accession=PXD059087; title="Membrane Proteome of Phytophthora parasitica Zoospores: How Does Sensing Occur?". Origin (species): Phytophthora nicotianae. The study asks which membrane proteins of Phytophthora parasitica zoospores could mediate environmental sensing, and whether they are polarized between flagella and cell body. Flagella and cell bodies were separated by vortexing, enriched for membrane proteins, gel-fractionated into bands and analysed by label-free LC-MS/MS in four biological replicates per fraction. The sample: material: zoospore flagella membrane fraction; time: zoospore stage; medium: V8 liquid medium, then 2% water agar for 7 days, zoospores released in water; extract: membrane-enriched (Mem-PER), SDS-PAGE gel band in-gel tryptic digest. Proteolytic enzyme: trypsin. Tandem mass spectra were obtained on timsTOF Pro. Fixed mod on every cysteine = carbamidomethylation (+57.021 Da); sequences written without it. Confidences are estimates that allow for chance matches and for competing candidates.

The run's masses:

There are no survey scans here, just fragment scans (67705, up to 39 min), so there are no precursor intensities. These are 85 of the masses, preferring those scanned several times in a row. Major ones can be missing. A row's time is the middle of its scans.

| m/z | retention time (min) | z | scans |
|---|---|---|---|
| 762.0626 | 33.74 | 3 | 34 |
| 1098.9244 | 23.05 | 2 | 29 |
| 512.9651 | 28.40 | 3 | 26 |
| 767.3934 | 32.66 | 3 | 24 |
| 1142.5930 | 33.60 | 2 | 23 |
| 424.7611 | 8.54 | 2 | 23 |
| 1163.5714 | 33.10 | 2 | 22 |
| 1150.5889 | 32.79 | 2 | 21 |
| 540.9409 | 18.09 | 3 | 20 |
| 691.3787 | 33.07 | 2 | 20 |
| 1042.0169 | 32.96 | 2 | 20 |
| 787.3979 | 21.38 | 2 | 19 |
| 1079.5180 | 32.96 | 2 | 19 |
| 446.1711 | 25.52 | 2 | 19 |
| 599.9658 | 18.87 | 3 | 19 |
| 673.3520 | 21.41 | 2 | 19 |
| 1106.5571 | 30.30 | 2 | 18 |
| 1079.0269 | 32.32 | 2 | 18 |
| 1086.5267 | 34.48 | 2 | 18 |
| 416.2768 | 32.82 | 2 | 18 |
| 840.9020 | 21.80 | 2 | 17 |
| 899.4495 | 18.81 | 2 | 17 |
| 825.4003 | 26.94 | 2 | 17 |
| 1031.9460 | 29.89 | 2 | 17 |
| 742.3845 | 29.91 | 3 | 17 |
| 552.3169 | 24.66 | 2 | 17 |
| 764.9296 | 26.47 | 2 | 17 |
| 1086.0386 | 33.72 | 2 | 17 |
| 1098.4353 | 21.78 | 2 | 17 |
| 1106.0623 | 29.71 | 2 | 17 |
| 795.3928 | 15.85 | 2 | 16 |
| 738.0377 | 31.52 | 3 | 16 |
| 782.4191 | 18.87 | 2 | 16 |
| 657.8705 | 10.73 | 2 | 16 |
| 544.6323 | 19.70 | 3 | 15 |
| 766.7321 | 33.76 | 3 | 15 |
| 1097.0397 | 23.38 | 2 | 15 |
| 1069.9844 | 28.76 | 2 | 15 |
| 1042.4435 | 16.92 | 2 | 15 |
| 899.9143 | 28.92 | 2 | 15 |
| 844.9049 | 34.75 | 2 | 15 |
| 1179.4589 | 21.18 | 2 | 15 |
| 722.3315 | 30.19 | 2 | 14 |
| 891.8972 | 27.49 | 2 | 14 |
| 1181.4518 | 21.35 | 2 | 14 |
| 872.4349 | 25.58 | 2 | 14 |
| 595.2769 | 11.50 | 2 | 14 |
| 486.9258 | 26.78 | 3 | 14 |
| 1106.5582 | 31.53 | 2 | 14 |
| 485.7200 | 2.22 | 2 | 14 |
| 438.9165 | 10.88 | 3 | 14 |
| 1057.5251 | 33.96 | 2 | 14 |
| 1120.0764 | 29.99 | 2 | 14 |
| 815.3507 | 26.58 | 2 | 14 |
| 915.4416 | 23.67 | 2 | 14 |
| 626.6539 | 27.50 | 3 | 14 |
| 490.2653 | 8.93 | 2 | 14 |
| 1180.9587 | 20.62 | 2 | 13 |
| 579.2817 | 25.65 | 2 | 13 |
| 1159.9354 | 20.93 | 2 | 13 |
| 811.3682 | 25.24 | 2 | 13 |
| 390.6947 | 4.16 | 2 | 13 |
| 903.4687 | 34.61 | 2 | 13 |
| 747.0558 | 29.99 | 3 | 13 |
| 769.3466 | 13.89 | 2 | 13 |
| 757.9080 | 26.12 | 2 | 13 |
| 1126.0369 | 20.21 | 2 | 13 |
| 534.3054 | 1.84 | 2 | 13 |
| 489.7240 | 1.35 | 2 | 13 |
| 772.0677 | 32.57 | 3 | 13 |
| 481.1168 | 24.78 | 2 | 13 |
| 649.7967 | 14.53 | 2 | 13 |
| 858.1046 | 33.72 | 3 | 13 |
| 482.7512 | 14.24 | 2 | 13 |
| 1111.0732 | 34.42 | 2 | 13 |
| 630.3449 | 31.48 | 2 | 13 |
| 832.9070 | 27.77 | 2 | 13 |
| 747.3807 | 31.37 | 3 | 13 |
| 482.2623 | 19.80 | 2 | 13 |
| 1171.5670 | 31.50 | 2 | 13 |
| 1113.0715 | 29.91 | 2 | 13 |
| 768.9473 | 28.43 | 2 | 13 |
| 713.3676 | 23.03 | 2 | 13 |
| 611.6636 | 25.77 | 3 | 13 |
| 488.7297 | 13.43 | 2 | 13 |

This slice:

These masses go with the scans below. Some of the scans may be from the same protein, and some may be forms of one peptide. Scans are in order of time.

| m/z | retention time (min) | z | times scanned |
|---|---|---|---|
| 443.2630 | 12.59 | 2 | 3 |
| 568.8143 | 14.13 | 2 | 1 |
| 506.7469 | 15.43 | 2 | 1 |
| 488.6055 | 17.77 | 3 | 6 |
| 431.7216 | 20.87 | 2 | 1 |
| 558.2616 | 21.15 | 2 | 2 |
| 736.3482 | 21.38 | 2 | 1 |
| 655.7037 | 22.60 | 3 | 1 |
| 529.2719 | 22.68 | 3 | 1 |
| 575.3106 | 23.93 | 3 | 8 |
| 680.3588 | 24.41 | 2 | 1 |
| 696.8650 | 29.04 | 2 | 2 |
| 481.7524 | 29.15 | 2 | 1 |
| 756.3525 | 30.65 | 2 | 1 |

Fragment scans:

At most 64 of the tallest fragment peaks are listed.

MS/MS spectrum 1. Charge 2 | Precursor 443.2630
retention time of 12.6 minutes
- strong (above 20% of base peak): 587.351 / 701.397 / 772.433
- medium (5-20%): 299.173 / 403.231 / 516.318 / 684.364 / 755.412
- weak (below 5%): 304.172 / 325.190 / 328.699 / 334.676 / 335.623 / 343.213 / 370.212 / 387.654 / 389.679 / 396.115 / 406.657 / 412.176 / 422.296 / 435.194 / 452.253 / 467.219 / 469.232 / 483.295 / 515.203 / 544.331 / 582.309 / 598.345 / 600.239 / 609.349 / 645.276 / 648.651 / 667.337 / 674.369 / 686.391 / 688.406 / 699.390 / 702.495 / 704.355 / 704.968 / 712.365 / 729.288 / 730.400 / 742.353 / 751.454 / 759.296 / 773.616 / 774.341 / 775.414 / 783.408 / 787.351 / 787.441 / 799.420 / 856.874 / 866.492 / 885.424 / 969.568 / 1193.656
Peak identities:
701.397 y6
772.433 y7
587.351 y5
516.318 y4
755.412 y7-NH3
403.231 y3
684.364 y6-NH3
299.173 b3
370.212 b4
483.295 b5
Candidate: IANALVER (prob. 99%)
Protein: phospholipase D (AM588_10011372, A0A0W8DJ17)

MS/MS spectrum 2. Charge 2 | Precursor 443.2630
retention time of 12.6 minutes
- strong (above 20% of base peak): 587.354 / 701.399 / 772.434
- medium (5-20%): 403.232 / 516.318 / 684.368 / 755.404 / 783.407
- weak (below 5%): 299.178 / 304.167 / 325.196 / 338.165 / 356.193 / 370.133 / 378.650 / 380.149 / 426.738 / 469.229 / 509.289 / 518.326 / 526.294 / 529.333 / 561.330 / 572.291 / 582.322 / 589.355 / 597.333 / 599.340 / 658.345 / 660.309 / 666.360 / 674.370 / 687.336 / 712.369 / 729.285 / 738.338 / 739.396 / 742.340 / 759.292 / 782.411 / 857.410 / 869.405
The same precursor as scan 1 and at about the same time. Shared peaks include that scan's y3, y4, y5, y6 and y7.
Peak identities:
701.399 y6
772.434 y7
587.354 y5
516.318 y4
684.368 y6-NH3
755.404 y7-NH3
403.232 y3
304.167 y2
Candidate: IANALVER (prob. 99%)
Protein: phospholipase D (AM588_10011372, A0A0W8DJ17)

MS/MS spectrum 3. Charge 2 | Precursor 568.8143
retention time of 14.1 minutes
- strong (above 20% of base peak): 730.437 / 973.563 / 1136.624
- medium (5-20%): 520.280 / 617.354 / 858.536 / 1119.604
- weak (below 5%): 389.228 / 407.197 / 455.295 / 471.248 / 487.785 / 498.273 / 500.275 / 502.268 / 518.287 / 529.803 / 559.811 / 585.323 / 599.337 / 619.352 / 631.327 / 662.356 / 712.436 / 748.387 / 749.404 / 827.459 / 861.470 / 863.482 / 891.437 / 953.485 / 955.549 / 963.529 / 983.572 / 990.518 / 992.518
Peak identities:
1136.624 prec
730.437 y6
973.563 y8
617.354 y5
858.536 y7
520.280 b4
518.287 y4
502.268 b4-H2O
619.352 b5
407.197 b3
861.470 b7
990.518 b8
955.549 y8-H2O
712.436 y6-H2O
559.811 prec-H2O++
748.387 b6
500.275 y4-H2O
599.337 y5-H2O
471.248 int VELE
Candidate: YDKIVELEK (prob. 99%)
Protein: Receptor expression-enhancing protein 5 (AM587_10016538, W2M6A0)

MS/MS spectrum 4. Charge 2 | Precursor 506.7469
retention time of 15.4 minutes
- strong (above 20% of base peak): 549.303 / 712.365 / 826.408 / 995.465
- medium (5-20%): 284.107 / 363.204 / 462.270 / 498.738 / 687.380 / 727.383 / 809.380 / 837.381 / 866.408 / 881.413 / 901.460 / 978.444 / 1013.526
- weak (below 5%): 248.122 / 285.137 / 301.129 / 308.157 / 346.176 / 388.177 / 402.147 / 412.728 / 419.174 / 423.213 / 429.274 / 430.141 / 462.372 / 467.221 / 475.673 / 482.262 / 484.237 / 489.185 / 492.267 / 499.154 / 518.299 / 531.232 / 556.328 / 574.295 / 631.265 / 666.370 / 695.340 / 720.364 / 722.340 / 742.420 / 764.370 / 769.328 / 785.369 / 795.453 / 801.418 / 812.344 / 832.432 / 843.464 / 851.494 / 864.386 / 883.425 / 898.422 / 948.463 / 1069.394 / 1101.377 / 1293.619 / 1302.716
Peak identities:
712.365 y6
826.408 y7
549.303 y5
809.380 y7-NH3
462.270 y4
284.107 b2-NH3
363.204 y3
695.340 y6-NH3
301.129 b2
346.176 y3-NH3
Candidate: WNYSVSTR (prob. 99%)
Protein: phospholipase D (AM588_10011372, A0A0W8DJ17)

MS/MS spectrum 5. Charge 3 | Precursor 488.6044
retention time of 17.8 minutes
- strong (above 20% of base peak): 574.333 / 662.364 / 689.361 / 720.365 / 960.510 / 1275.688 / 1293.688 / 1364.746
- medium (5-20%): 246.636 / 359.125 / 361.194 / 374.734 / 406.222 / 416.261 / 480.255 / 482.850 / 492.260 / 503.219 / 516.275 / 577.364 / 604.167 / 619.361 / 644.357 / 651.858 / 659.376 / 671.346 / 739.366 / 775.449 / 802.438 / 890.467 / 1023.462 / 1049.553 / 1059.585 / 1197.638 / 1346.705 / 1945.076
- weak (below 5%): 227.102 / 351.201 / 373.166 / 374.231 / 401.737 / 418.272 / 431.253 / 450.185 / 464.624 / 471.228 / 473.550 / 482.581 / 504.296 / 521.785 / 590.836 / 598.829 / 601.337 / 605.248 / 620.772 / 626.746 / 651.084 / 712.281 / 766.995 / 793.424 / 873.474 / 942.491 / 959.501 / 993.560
Peak identities:
1293.688 y12
689.361 y6
1364.746 y13
662.364 b7
574.333 y5
1275.688 y12-H2O
960.510 y9
416.261 y3
1059.585 y10
890.467 b9
671.346 y6-H2O
644.357 b7-H2O
802.438 y7
492.260 int PHVGT
775.449 b8
1346.705 y13-H2O
480.255 b10-H2O++
521.785 y10-NH3++
959.501 b10-H2O
504.296 b5
598.829 y11++
942.491 y9-H2O
Candidate: VAPHVGTIDSALQR (prob. 99%)
Protein: Receptor expression-enhancing protein 5 (AM587_10016538, W2M6A0)

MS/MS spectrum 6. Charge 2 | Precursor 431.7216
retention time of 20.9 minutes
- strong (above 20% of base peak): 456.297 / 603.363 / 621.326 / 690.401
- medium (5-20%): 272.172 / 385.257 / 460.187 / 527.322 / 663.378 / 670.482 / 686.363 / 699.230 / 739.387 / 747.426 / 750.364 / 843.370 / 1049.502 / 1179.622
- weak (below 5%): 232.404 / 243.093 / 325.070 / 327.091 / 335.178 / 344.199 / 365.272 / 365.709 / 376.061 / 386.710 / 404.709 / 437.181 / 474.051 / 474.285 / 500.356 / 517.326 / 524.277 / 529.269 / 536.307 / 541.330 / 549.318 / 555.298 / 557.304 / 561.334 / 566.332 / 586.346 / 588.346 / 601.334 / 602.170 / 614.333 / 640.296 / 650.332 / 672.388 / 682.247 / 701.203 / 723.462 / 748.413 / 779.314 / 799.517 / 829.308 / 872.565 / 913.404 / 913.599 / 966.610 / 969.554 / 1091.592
Peak identities:
456.297 y4
603.363 y5
690.401 y6
385.257 y3
272.172 y2
460.187 b5-H2O
747.426 y7
586.346 y5-NH3
672.388 y6-H2O
Candidate: DGSFAIPR (prob. 90%)
Protein: phospholipase D (AM588_10011372, A0A0W8DJ17)

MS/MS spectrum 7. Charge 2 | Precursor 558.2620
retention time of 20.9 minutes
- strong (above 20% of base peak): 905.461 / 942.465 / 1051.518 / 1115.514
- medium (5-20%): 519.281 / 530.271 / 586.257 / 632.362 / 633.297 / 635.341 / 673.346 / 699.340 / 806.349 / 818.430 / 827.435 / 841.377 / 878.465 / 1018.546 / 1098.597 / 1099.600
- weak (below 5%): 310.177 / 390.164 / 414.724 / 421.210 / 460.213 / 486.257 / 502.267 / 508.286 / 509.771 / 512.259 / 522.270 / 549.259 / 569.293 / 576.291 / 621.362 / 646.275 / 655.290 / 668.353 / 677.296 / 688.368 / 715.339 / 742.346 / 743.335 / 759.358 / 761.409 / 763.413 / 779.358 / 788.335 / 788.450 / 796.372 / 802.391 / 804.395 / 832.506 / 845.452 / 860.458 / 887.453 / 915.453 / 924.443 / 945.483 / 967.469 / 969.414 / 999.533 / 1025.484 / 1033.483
Peak identities:
1115.514 prec
942.465 y7
699.340 y5
806.349 b6
878.465 y7-CH4SO
827.435 y6
586.257 y4
530.271 b4
635.341 y5-CH4SO
512.259 b4-H2O
549.259 prec-H2O++
677.296 b5
310.177 y2
969.414 b7
788.335 b6-H2O
421.210 y3-H2O
924.443 y7-H2O
742.346 b6-CH4SO
Candidate: (ac)-MDKLM(ox)EYK (prob. 99%)
Protein: Receptor expression-enhancing protein 5 (AM587_10016538, W2M6A0)

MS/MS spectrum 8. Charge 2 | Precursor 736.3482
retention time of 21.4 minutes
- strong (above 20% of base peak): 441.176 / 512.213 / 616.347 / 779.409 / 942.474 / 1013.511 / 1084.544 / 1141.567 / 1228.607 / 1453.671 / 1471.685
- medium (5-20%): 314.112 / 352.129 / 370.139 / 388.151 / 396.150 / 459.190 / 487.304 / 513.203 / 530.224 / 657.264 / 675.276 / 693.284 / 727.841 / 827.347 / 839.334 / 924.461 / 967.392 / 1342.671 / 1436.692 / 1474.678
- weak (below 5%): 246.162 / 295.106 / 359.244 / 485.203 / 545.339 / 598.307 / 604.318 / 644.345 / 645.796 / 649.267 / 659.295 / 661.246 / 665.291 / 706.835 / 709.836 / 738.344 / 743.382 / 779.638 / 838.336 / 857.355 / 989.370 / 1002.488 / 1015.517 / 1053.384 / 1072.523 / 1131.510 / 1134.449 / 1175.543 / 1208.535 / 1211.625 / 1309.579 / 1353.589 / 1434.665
Peak identities:
1013.511 y8
779.409 y6
942.474 y7
1471.685 prec
616.347 y5
1228.607 y11
441.176 b5-H2O
1141.567 y10
512.213 b6-H2O
1084.544 y9
370.139 b4-H2O
675.276 b7-H2O
487.304 y4
513.203 b6-NH3
530.224 b6
839.334 b8-NH3
459.190 b5
727.841 prec-NH3++
967.392 b9-H2O
693.284 b7
388.151 b4
1342.671 y12
924.461 y7-H2O
359.244 y3
838.336 b8-H2O
246.162 y2
1208.535 b11-H2O
665.291 a7
Candidate: ENSGAAYYEQLAR (prob. 99%)
Protein: phospholipase D (AM588_10011372, A0A0W8DJ17)

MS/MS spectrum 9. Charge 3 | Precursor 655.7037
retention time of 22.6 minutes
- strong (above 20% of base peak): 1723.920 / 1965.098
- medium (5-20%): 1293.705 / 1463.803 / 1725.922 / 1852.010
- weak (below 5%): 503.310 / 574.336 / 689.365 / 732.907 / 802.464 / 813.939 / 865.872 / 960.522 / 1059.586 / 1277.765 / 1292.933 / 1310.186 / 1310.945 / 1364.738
Against scan 5, this peptide measures about 501.30 Da heavier. Shared peaks include that scan's y5, y6, y9, y10, y12 and y13.
Peak identities:
1723.920 y16
1965.098 prec
1852.010 y17
1463.803 y14
1293.705 y12
960.522 y9
813.939 y15++
689.365 y6
1364.738 y13
1059.586 y10
574.336 y5
503.310 b9++
Candidate: IKPYVAPHVGTIDSALQR (prob. 99%)
Protein: Receptor expression-enhancing protein 5 (AM587_10016538, W2M6A0)

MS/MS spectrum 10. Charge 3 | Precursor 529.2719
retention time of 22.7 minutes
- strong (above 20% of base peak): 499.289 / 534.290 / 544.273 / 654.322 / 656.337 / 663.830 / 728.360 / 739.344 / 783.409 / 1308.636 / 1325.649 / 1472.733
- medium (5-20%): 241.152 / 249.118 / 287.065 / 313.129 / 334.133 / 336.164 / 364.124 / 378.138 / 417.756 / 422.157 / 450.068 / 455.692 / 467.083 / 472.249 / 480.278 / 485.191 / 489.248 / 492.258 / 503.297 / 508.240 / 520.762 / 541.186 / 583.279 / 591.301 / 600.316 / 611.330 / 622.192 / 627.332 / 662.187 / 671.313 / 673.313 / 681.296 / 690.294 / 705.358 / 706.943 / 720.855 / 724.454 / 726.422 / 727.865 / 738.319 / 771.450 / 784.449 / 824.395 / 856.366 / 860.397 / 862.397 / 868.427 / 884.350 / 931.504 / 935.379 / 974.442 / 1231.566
Peak identities:
1472.733 y13
1325.649 y12
499.289 y5
1308.636 y12-NH3
728.360 y13-NH3++
534.290 y10++
544.273 b9++
654.322 y12-H2O++
726.422 y7
860.397 b7
727.865 y13-H2O++
Candidate: LFEEHFGVQPGTPK (prob. 85%)
Protein: phospholipase D (AM588_10011372, A0A0W8DJ17)

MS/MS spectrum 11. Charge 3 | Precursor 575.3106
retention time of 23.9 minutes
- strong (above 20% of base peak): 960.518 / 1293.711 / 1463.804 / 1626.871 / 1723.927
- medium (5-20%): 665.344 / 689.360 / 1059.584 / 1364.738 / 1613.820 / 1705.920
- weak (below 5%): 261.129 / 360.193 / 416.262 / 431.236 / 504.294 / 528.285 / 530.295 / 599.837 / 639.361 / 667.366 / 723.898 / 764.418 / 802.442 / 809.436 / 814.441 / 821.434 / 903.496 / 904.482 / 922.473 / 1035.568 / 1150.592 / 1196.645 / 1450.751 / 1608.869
Compared with scan 9, the neutral mass is about 241.18 Da lighter. Recurring here: that scan's y6, y9, y10, y12, y13 and y14.
Peak identities:
1723.927 prec
1463.804 y14
960.518 y9
1293.711 y12
1626.871 y15
1364.738 y13
665.344 b6
689.360 y6
1059.584 y10
1150.592 b11
903.496 y8
1035.568 b10
528.285 b5
723.898 y14-NH3++
764.418 b7
802.442 y7
431.236 b4
261.129 b2
821.434 b8
922.473 b9
416.262 y3
1196.645 y11
1608.869 y15-H2O
530.295 y10++
360.193 b3
904.482 b9-H2O
Candidate: PYVAPHVGTIDSALQR (prob. 99%)
Protein: Receptor expression-enhancing protein 5 (AM587_10016538, W2M6A0)

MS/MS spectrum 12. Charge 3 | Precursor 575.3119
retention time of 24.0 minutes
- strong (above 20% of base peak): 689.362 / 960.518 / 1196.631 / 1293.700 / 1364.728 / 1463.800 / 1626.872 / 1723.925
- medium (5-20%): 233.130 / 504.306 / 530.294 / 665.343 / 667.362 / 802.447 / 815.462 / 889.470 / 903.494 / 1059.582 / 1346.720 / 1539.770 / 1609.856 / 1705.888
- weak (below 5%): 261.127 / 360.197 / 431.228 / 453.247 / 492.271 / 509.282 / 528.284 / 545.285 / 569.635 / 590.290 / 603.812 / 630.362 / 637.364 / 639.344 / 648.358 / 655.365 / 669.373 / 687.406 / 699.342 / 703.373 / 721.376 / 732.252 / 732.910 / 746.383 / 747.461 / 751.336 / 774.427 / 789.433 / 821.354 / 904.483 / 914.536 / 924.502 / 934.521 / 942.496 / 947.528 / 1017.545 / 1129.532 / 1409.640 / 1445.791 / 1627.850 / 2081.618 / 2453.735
Same precursor as scan 11 and at about the same time. The peaks in common include scan 11's y9, y10, y10++, y11, y12, y13, y14 and y15.
Peak identities:
1723.925 prec
1293.700 y12
1463.800 y14
1626.872 y15
960.518 y9
1364.728 y13
689.362 y6
1196.631 y11
1059.582 y10
665.343 b6
903.494 y8
802.447 y7
1609.856 y15-NH3
530.294 y10++
1346.720 y13-H2O
233.130 a2
904.483 b9-H2O
569.635 prec-NH3+++
942.496 y9-H2O
1445.791 y14-H2O
528.284 b5
360.197 b3
431.228 b4
261.127 b2
509.282 b10-H2O++
1017.545 b10-H2O
Candidate: PYVAPHVGTIDSALQR (prob. 99%)
Protein: Receptor expression-enhancing protein 5 (AM587_10016538, W2M6A0)

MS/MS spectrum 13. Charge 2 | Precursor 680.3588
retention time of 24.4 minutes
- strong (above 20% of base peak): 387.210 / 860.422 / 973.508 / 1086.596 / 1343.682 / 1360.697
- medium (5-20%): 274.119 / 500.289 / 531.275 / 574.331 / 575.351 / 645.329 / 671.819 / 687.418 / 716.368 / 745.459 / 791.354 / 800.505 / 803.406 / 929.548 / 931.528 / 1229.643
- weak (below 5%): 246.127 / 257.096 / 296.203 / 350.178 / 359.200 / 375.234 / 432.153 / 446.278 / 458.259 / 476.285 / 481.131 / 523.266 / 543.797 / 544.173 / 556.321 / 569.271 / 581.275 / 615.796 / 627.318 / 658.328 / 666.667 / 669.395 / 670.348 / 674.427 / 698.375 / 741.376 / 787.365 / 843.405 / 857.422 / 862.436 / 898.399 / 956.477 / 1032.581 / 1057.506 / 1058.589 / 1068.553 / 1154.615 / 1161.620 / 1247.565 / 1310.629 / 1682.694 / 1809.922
Peak identities:
860.422 y8
973.508 y9
1086.596 y10
387.210 b3
803.406 y7
645.329 y5
716.368 y6
274.119 b2
500.289 b4
627.318 y5-H2O
246.127 a2
956.477 y9-NH3
843.405 y8-NH3
350.178 y6-NH3++
543.797 y10++
Candidate: ICIIGSANINER (prob. 99%)
Protein: phospholipase D (AM588_10011372, A0A0W8DJ17)

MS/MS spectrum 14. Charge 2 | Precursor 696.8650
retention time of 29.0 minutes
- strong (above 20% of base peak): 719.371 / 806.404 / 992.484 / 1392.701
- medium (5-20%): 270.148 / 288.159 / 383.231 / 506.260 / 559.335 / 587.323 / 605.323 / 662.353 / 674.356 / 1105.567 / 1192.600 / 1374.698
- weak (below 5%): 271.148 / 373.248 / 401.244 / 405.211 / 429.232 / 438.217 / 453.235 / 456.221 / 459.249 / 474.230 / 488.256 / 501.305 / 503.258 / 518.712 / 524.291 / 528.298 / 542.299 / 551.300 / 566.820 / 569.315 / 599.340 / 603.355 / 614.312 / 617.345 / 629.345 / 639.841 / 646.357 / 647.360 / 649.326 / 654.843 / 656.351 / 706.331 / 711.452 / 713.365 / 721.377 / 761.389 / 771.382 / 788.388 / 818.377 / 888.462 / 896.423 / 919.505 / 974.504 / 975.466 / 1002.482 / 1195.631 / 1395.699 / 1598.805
Peak identities:
806.404 y8
992.484 y9
719.371 y7
662.353 y6
1192.600 y11
383.231 b4-H2O
1105.567 y10
506.260 y4
288.159 b3
605.323 y5
587.323 b5
270.148 b3-H2O
674.356 b6
401.244 b4
569.315 b5-H2O
788.388 b8
488.256 y4-H2O
373.248 a4
656.351 b6-H2O
713.365 b7-H2O
405.211 y3
975.466 y9-NH3
646.357 a6
Candidate: SLSLWSGGVTTER (prob. 99%)
Protein: phospholipase D (AM588_10011372, A0A0W8DJ17)

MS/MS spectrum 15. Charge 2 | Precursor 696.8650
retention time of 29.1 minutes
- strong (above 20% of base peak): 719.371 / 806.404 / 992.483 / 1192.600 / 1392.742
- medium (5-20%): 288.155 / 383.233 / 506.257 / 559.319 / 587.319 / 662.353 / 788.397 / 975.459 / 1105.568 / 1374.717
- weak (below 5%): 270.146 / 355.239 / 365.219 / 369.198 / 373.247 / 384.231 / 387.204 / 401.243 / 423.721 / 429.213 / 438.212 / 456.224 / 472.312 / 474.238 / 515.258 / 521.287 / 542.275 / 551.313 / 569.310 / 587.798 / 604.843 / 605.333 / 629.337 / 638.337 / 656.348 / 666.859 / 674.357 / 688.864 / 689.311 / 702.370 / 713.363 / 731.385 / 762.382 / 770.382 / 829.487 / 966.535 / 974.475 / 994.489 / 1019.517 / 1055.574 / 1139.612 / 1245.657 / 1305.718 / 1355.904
Same precursor as scan 14 and at about the same time. The peaks in common include that scan's y4, y5, y6, y7, y8, y9, y10 and y11.
Peak identities:
806.404 y8
992.483 y9
719.371 y7
1192.600 y11
1105.568 y10
587.319 b5
662.353 y6
383.233 b4-H2O
975.459 y9-NH3
506.257 y4
288.155 b3
788.397 b8
674.357 b6
270.146 b3-H2O
656.348 b6-H2O
474.238 int SLWS
401.243 b4
587.798 y11-H2O++
605.333 y5
569.310 b5-H2O
713.363 b7-H2O
387.204 y3-H2O
731.385 b7
373.247 a4
974.475 y9-H2O
770.382 b8-H2O
Candidate: SLSLWSGGVTTER (prob. 99%)
Protein: phospholipase D (AM588_10011372, A0A0W8DJ17)

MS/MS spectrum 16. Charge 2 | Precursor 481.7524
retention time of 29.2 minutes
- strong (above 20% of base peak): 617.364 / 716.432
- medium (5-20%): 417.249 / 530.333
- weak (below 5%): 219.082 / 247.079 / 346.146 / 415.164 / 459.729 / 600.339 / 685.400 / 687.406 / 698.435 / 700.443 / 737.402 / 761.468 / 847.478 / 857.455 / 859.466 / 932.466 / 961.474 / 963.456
Peak identities:
617.364 y5
716.432 y6
530.333 y4
417.249 y3
219.082 a2
600.339 y5-NH3
247.079 b2
346.146 b3
415.164 b4-H2O
847.478 y7
Candidate: DMVSLIER (prob. 99%)
Protein: phospholipase D (AM588_10011372, A0A0W8DJ17)

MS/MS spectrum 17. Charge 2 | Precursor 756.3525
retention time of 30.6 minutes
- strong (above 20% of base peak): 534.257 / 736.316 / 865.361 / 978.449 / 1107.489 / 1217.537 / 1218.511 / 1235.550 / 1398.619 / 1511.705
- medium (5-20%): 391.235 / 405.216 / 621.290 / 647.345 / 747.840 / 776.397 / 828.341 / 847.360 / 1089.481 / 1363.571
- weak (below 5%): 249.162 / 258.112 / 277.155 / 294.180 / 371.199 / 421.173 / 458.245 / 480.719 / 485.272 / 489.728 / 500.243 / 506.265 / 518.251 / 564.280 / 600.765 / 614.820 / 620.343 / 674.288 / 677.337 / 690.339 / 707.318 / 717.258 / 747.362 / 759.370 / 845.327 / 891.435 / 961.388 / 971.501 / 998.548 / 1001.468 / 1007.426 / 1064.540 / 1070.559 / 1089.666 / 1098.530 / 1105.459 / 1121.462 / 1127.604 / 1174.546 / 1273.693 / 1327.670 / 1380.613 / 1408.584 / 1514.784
Peak identities:
1235.550 y10
1107.489 y9
865.361 y7
978.449 y8
1217.537 y10-H2O
1511.705 prec
1218.511 b10
736.316 y6
534.257 b4
1398.619 y11
391.235 y3
847.360 y7-H2O
647.345 b5
621.290 y5
405.216 b3
747.840 prec-NH3++
776.397 b6
1089.481 y9-H2O
249.162 a2
421.173 int YQE
489.728 y8++
506.265 y4
1121.462 b9
258.112 int QE
277.155 b2
294.180 y2
480.719 y8-H2O++
759.370 b6-NH3
1380.613 y11-H2O
Candidate: LYQELEDDDPFK (prob. 99%)
Protein: phospholipase D (AM588_10011372, A0A0W8DJ17)

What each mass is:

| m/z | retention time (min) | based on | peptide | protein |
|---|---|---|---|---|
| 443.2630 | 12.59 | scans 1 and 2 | IANALVER | phospholipase D (A0A0W8DJ17) |
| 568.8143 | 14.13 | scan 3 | YDKIVELEK | Receptor expression-enhancing protein 5 (W2M6A0) |
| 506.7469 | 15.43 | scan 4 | WNYSVSTR | phospholipase D (A0A0W8DJ17) |
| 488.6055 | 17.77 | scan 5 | VAPHVGTIDSALQR | Receptor expression-enhancing protein 5 (W2M6A0) |
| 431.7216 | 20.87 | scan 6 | DGSFAIPR | phospholipase D (A0A0W8DJ17) |
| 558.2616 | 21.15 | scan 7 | (ac)-MDKLM(ox)EYK | Receptor expression-enhancing protein 5 (W2M6A0) |
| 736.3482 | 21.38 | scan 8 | ENSGAAYYEQLAR | phospholipase D (A0A0W8DJ17) |
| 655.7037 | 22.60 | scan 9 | IKPYVAPHVGTIDSALQR | Receptor expression-enhancing protein 5 (W2M6A0) |
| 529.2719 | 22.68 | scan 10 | LFEEHFGVQPGTPK | phospholipase D (A0A0W8DJ17) |
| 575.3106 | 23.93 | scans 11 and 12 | PYVAPHVGTIDSALQR | Receptor expression-enhancing protein 5 (W2M6A0) |
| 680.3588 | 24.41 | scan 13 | ICIIGSANINER | phospholipase D (A0A0W8DJ17) |
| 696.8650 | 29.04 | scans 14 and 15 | SLSLWSGGVTTER | phospholipase D (A0A0W8DJ17) |
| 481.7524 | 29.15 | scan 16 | DMVSLIER | phospholipase D (A0A0W8DJ17) |
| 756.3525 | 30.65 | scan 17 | LYQELEDDDPFK | phospholipase D (A0A0W8DJ17) |

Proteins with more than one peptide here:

- Scans 1, 2, 4, 6, 8, 10, 13, 14, 15, 16 and 17: 9 peptides of phospholipase D (AM588_10011372, A0A0W8DJ17). These scans cover residues 134-141, 184-196, 566-573, 718-725, 847-859, 897-904, 961-972, 1008-1019 and 1062-1075 of its 1240 residues.
- Scans 3, 5, 7, 9, 11 and 12: 5 peptides of Receptor expression-enhancing protein 5 (AM587_10016538, W2M6A0). These scans cover residues 1-8, 18-26 and 138-155 of its 172 residues.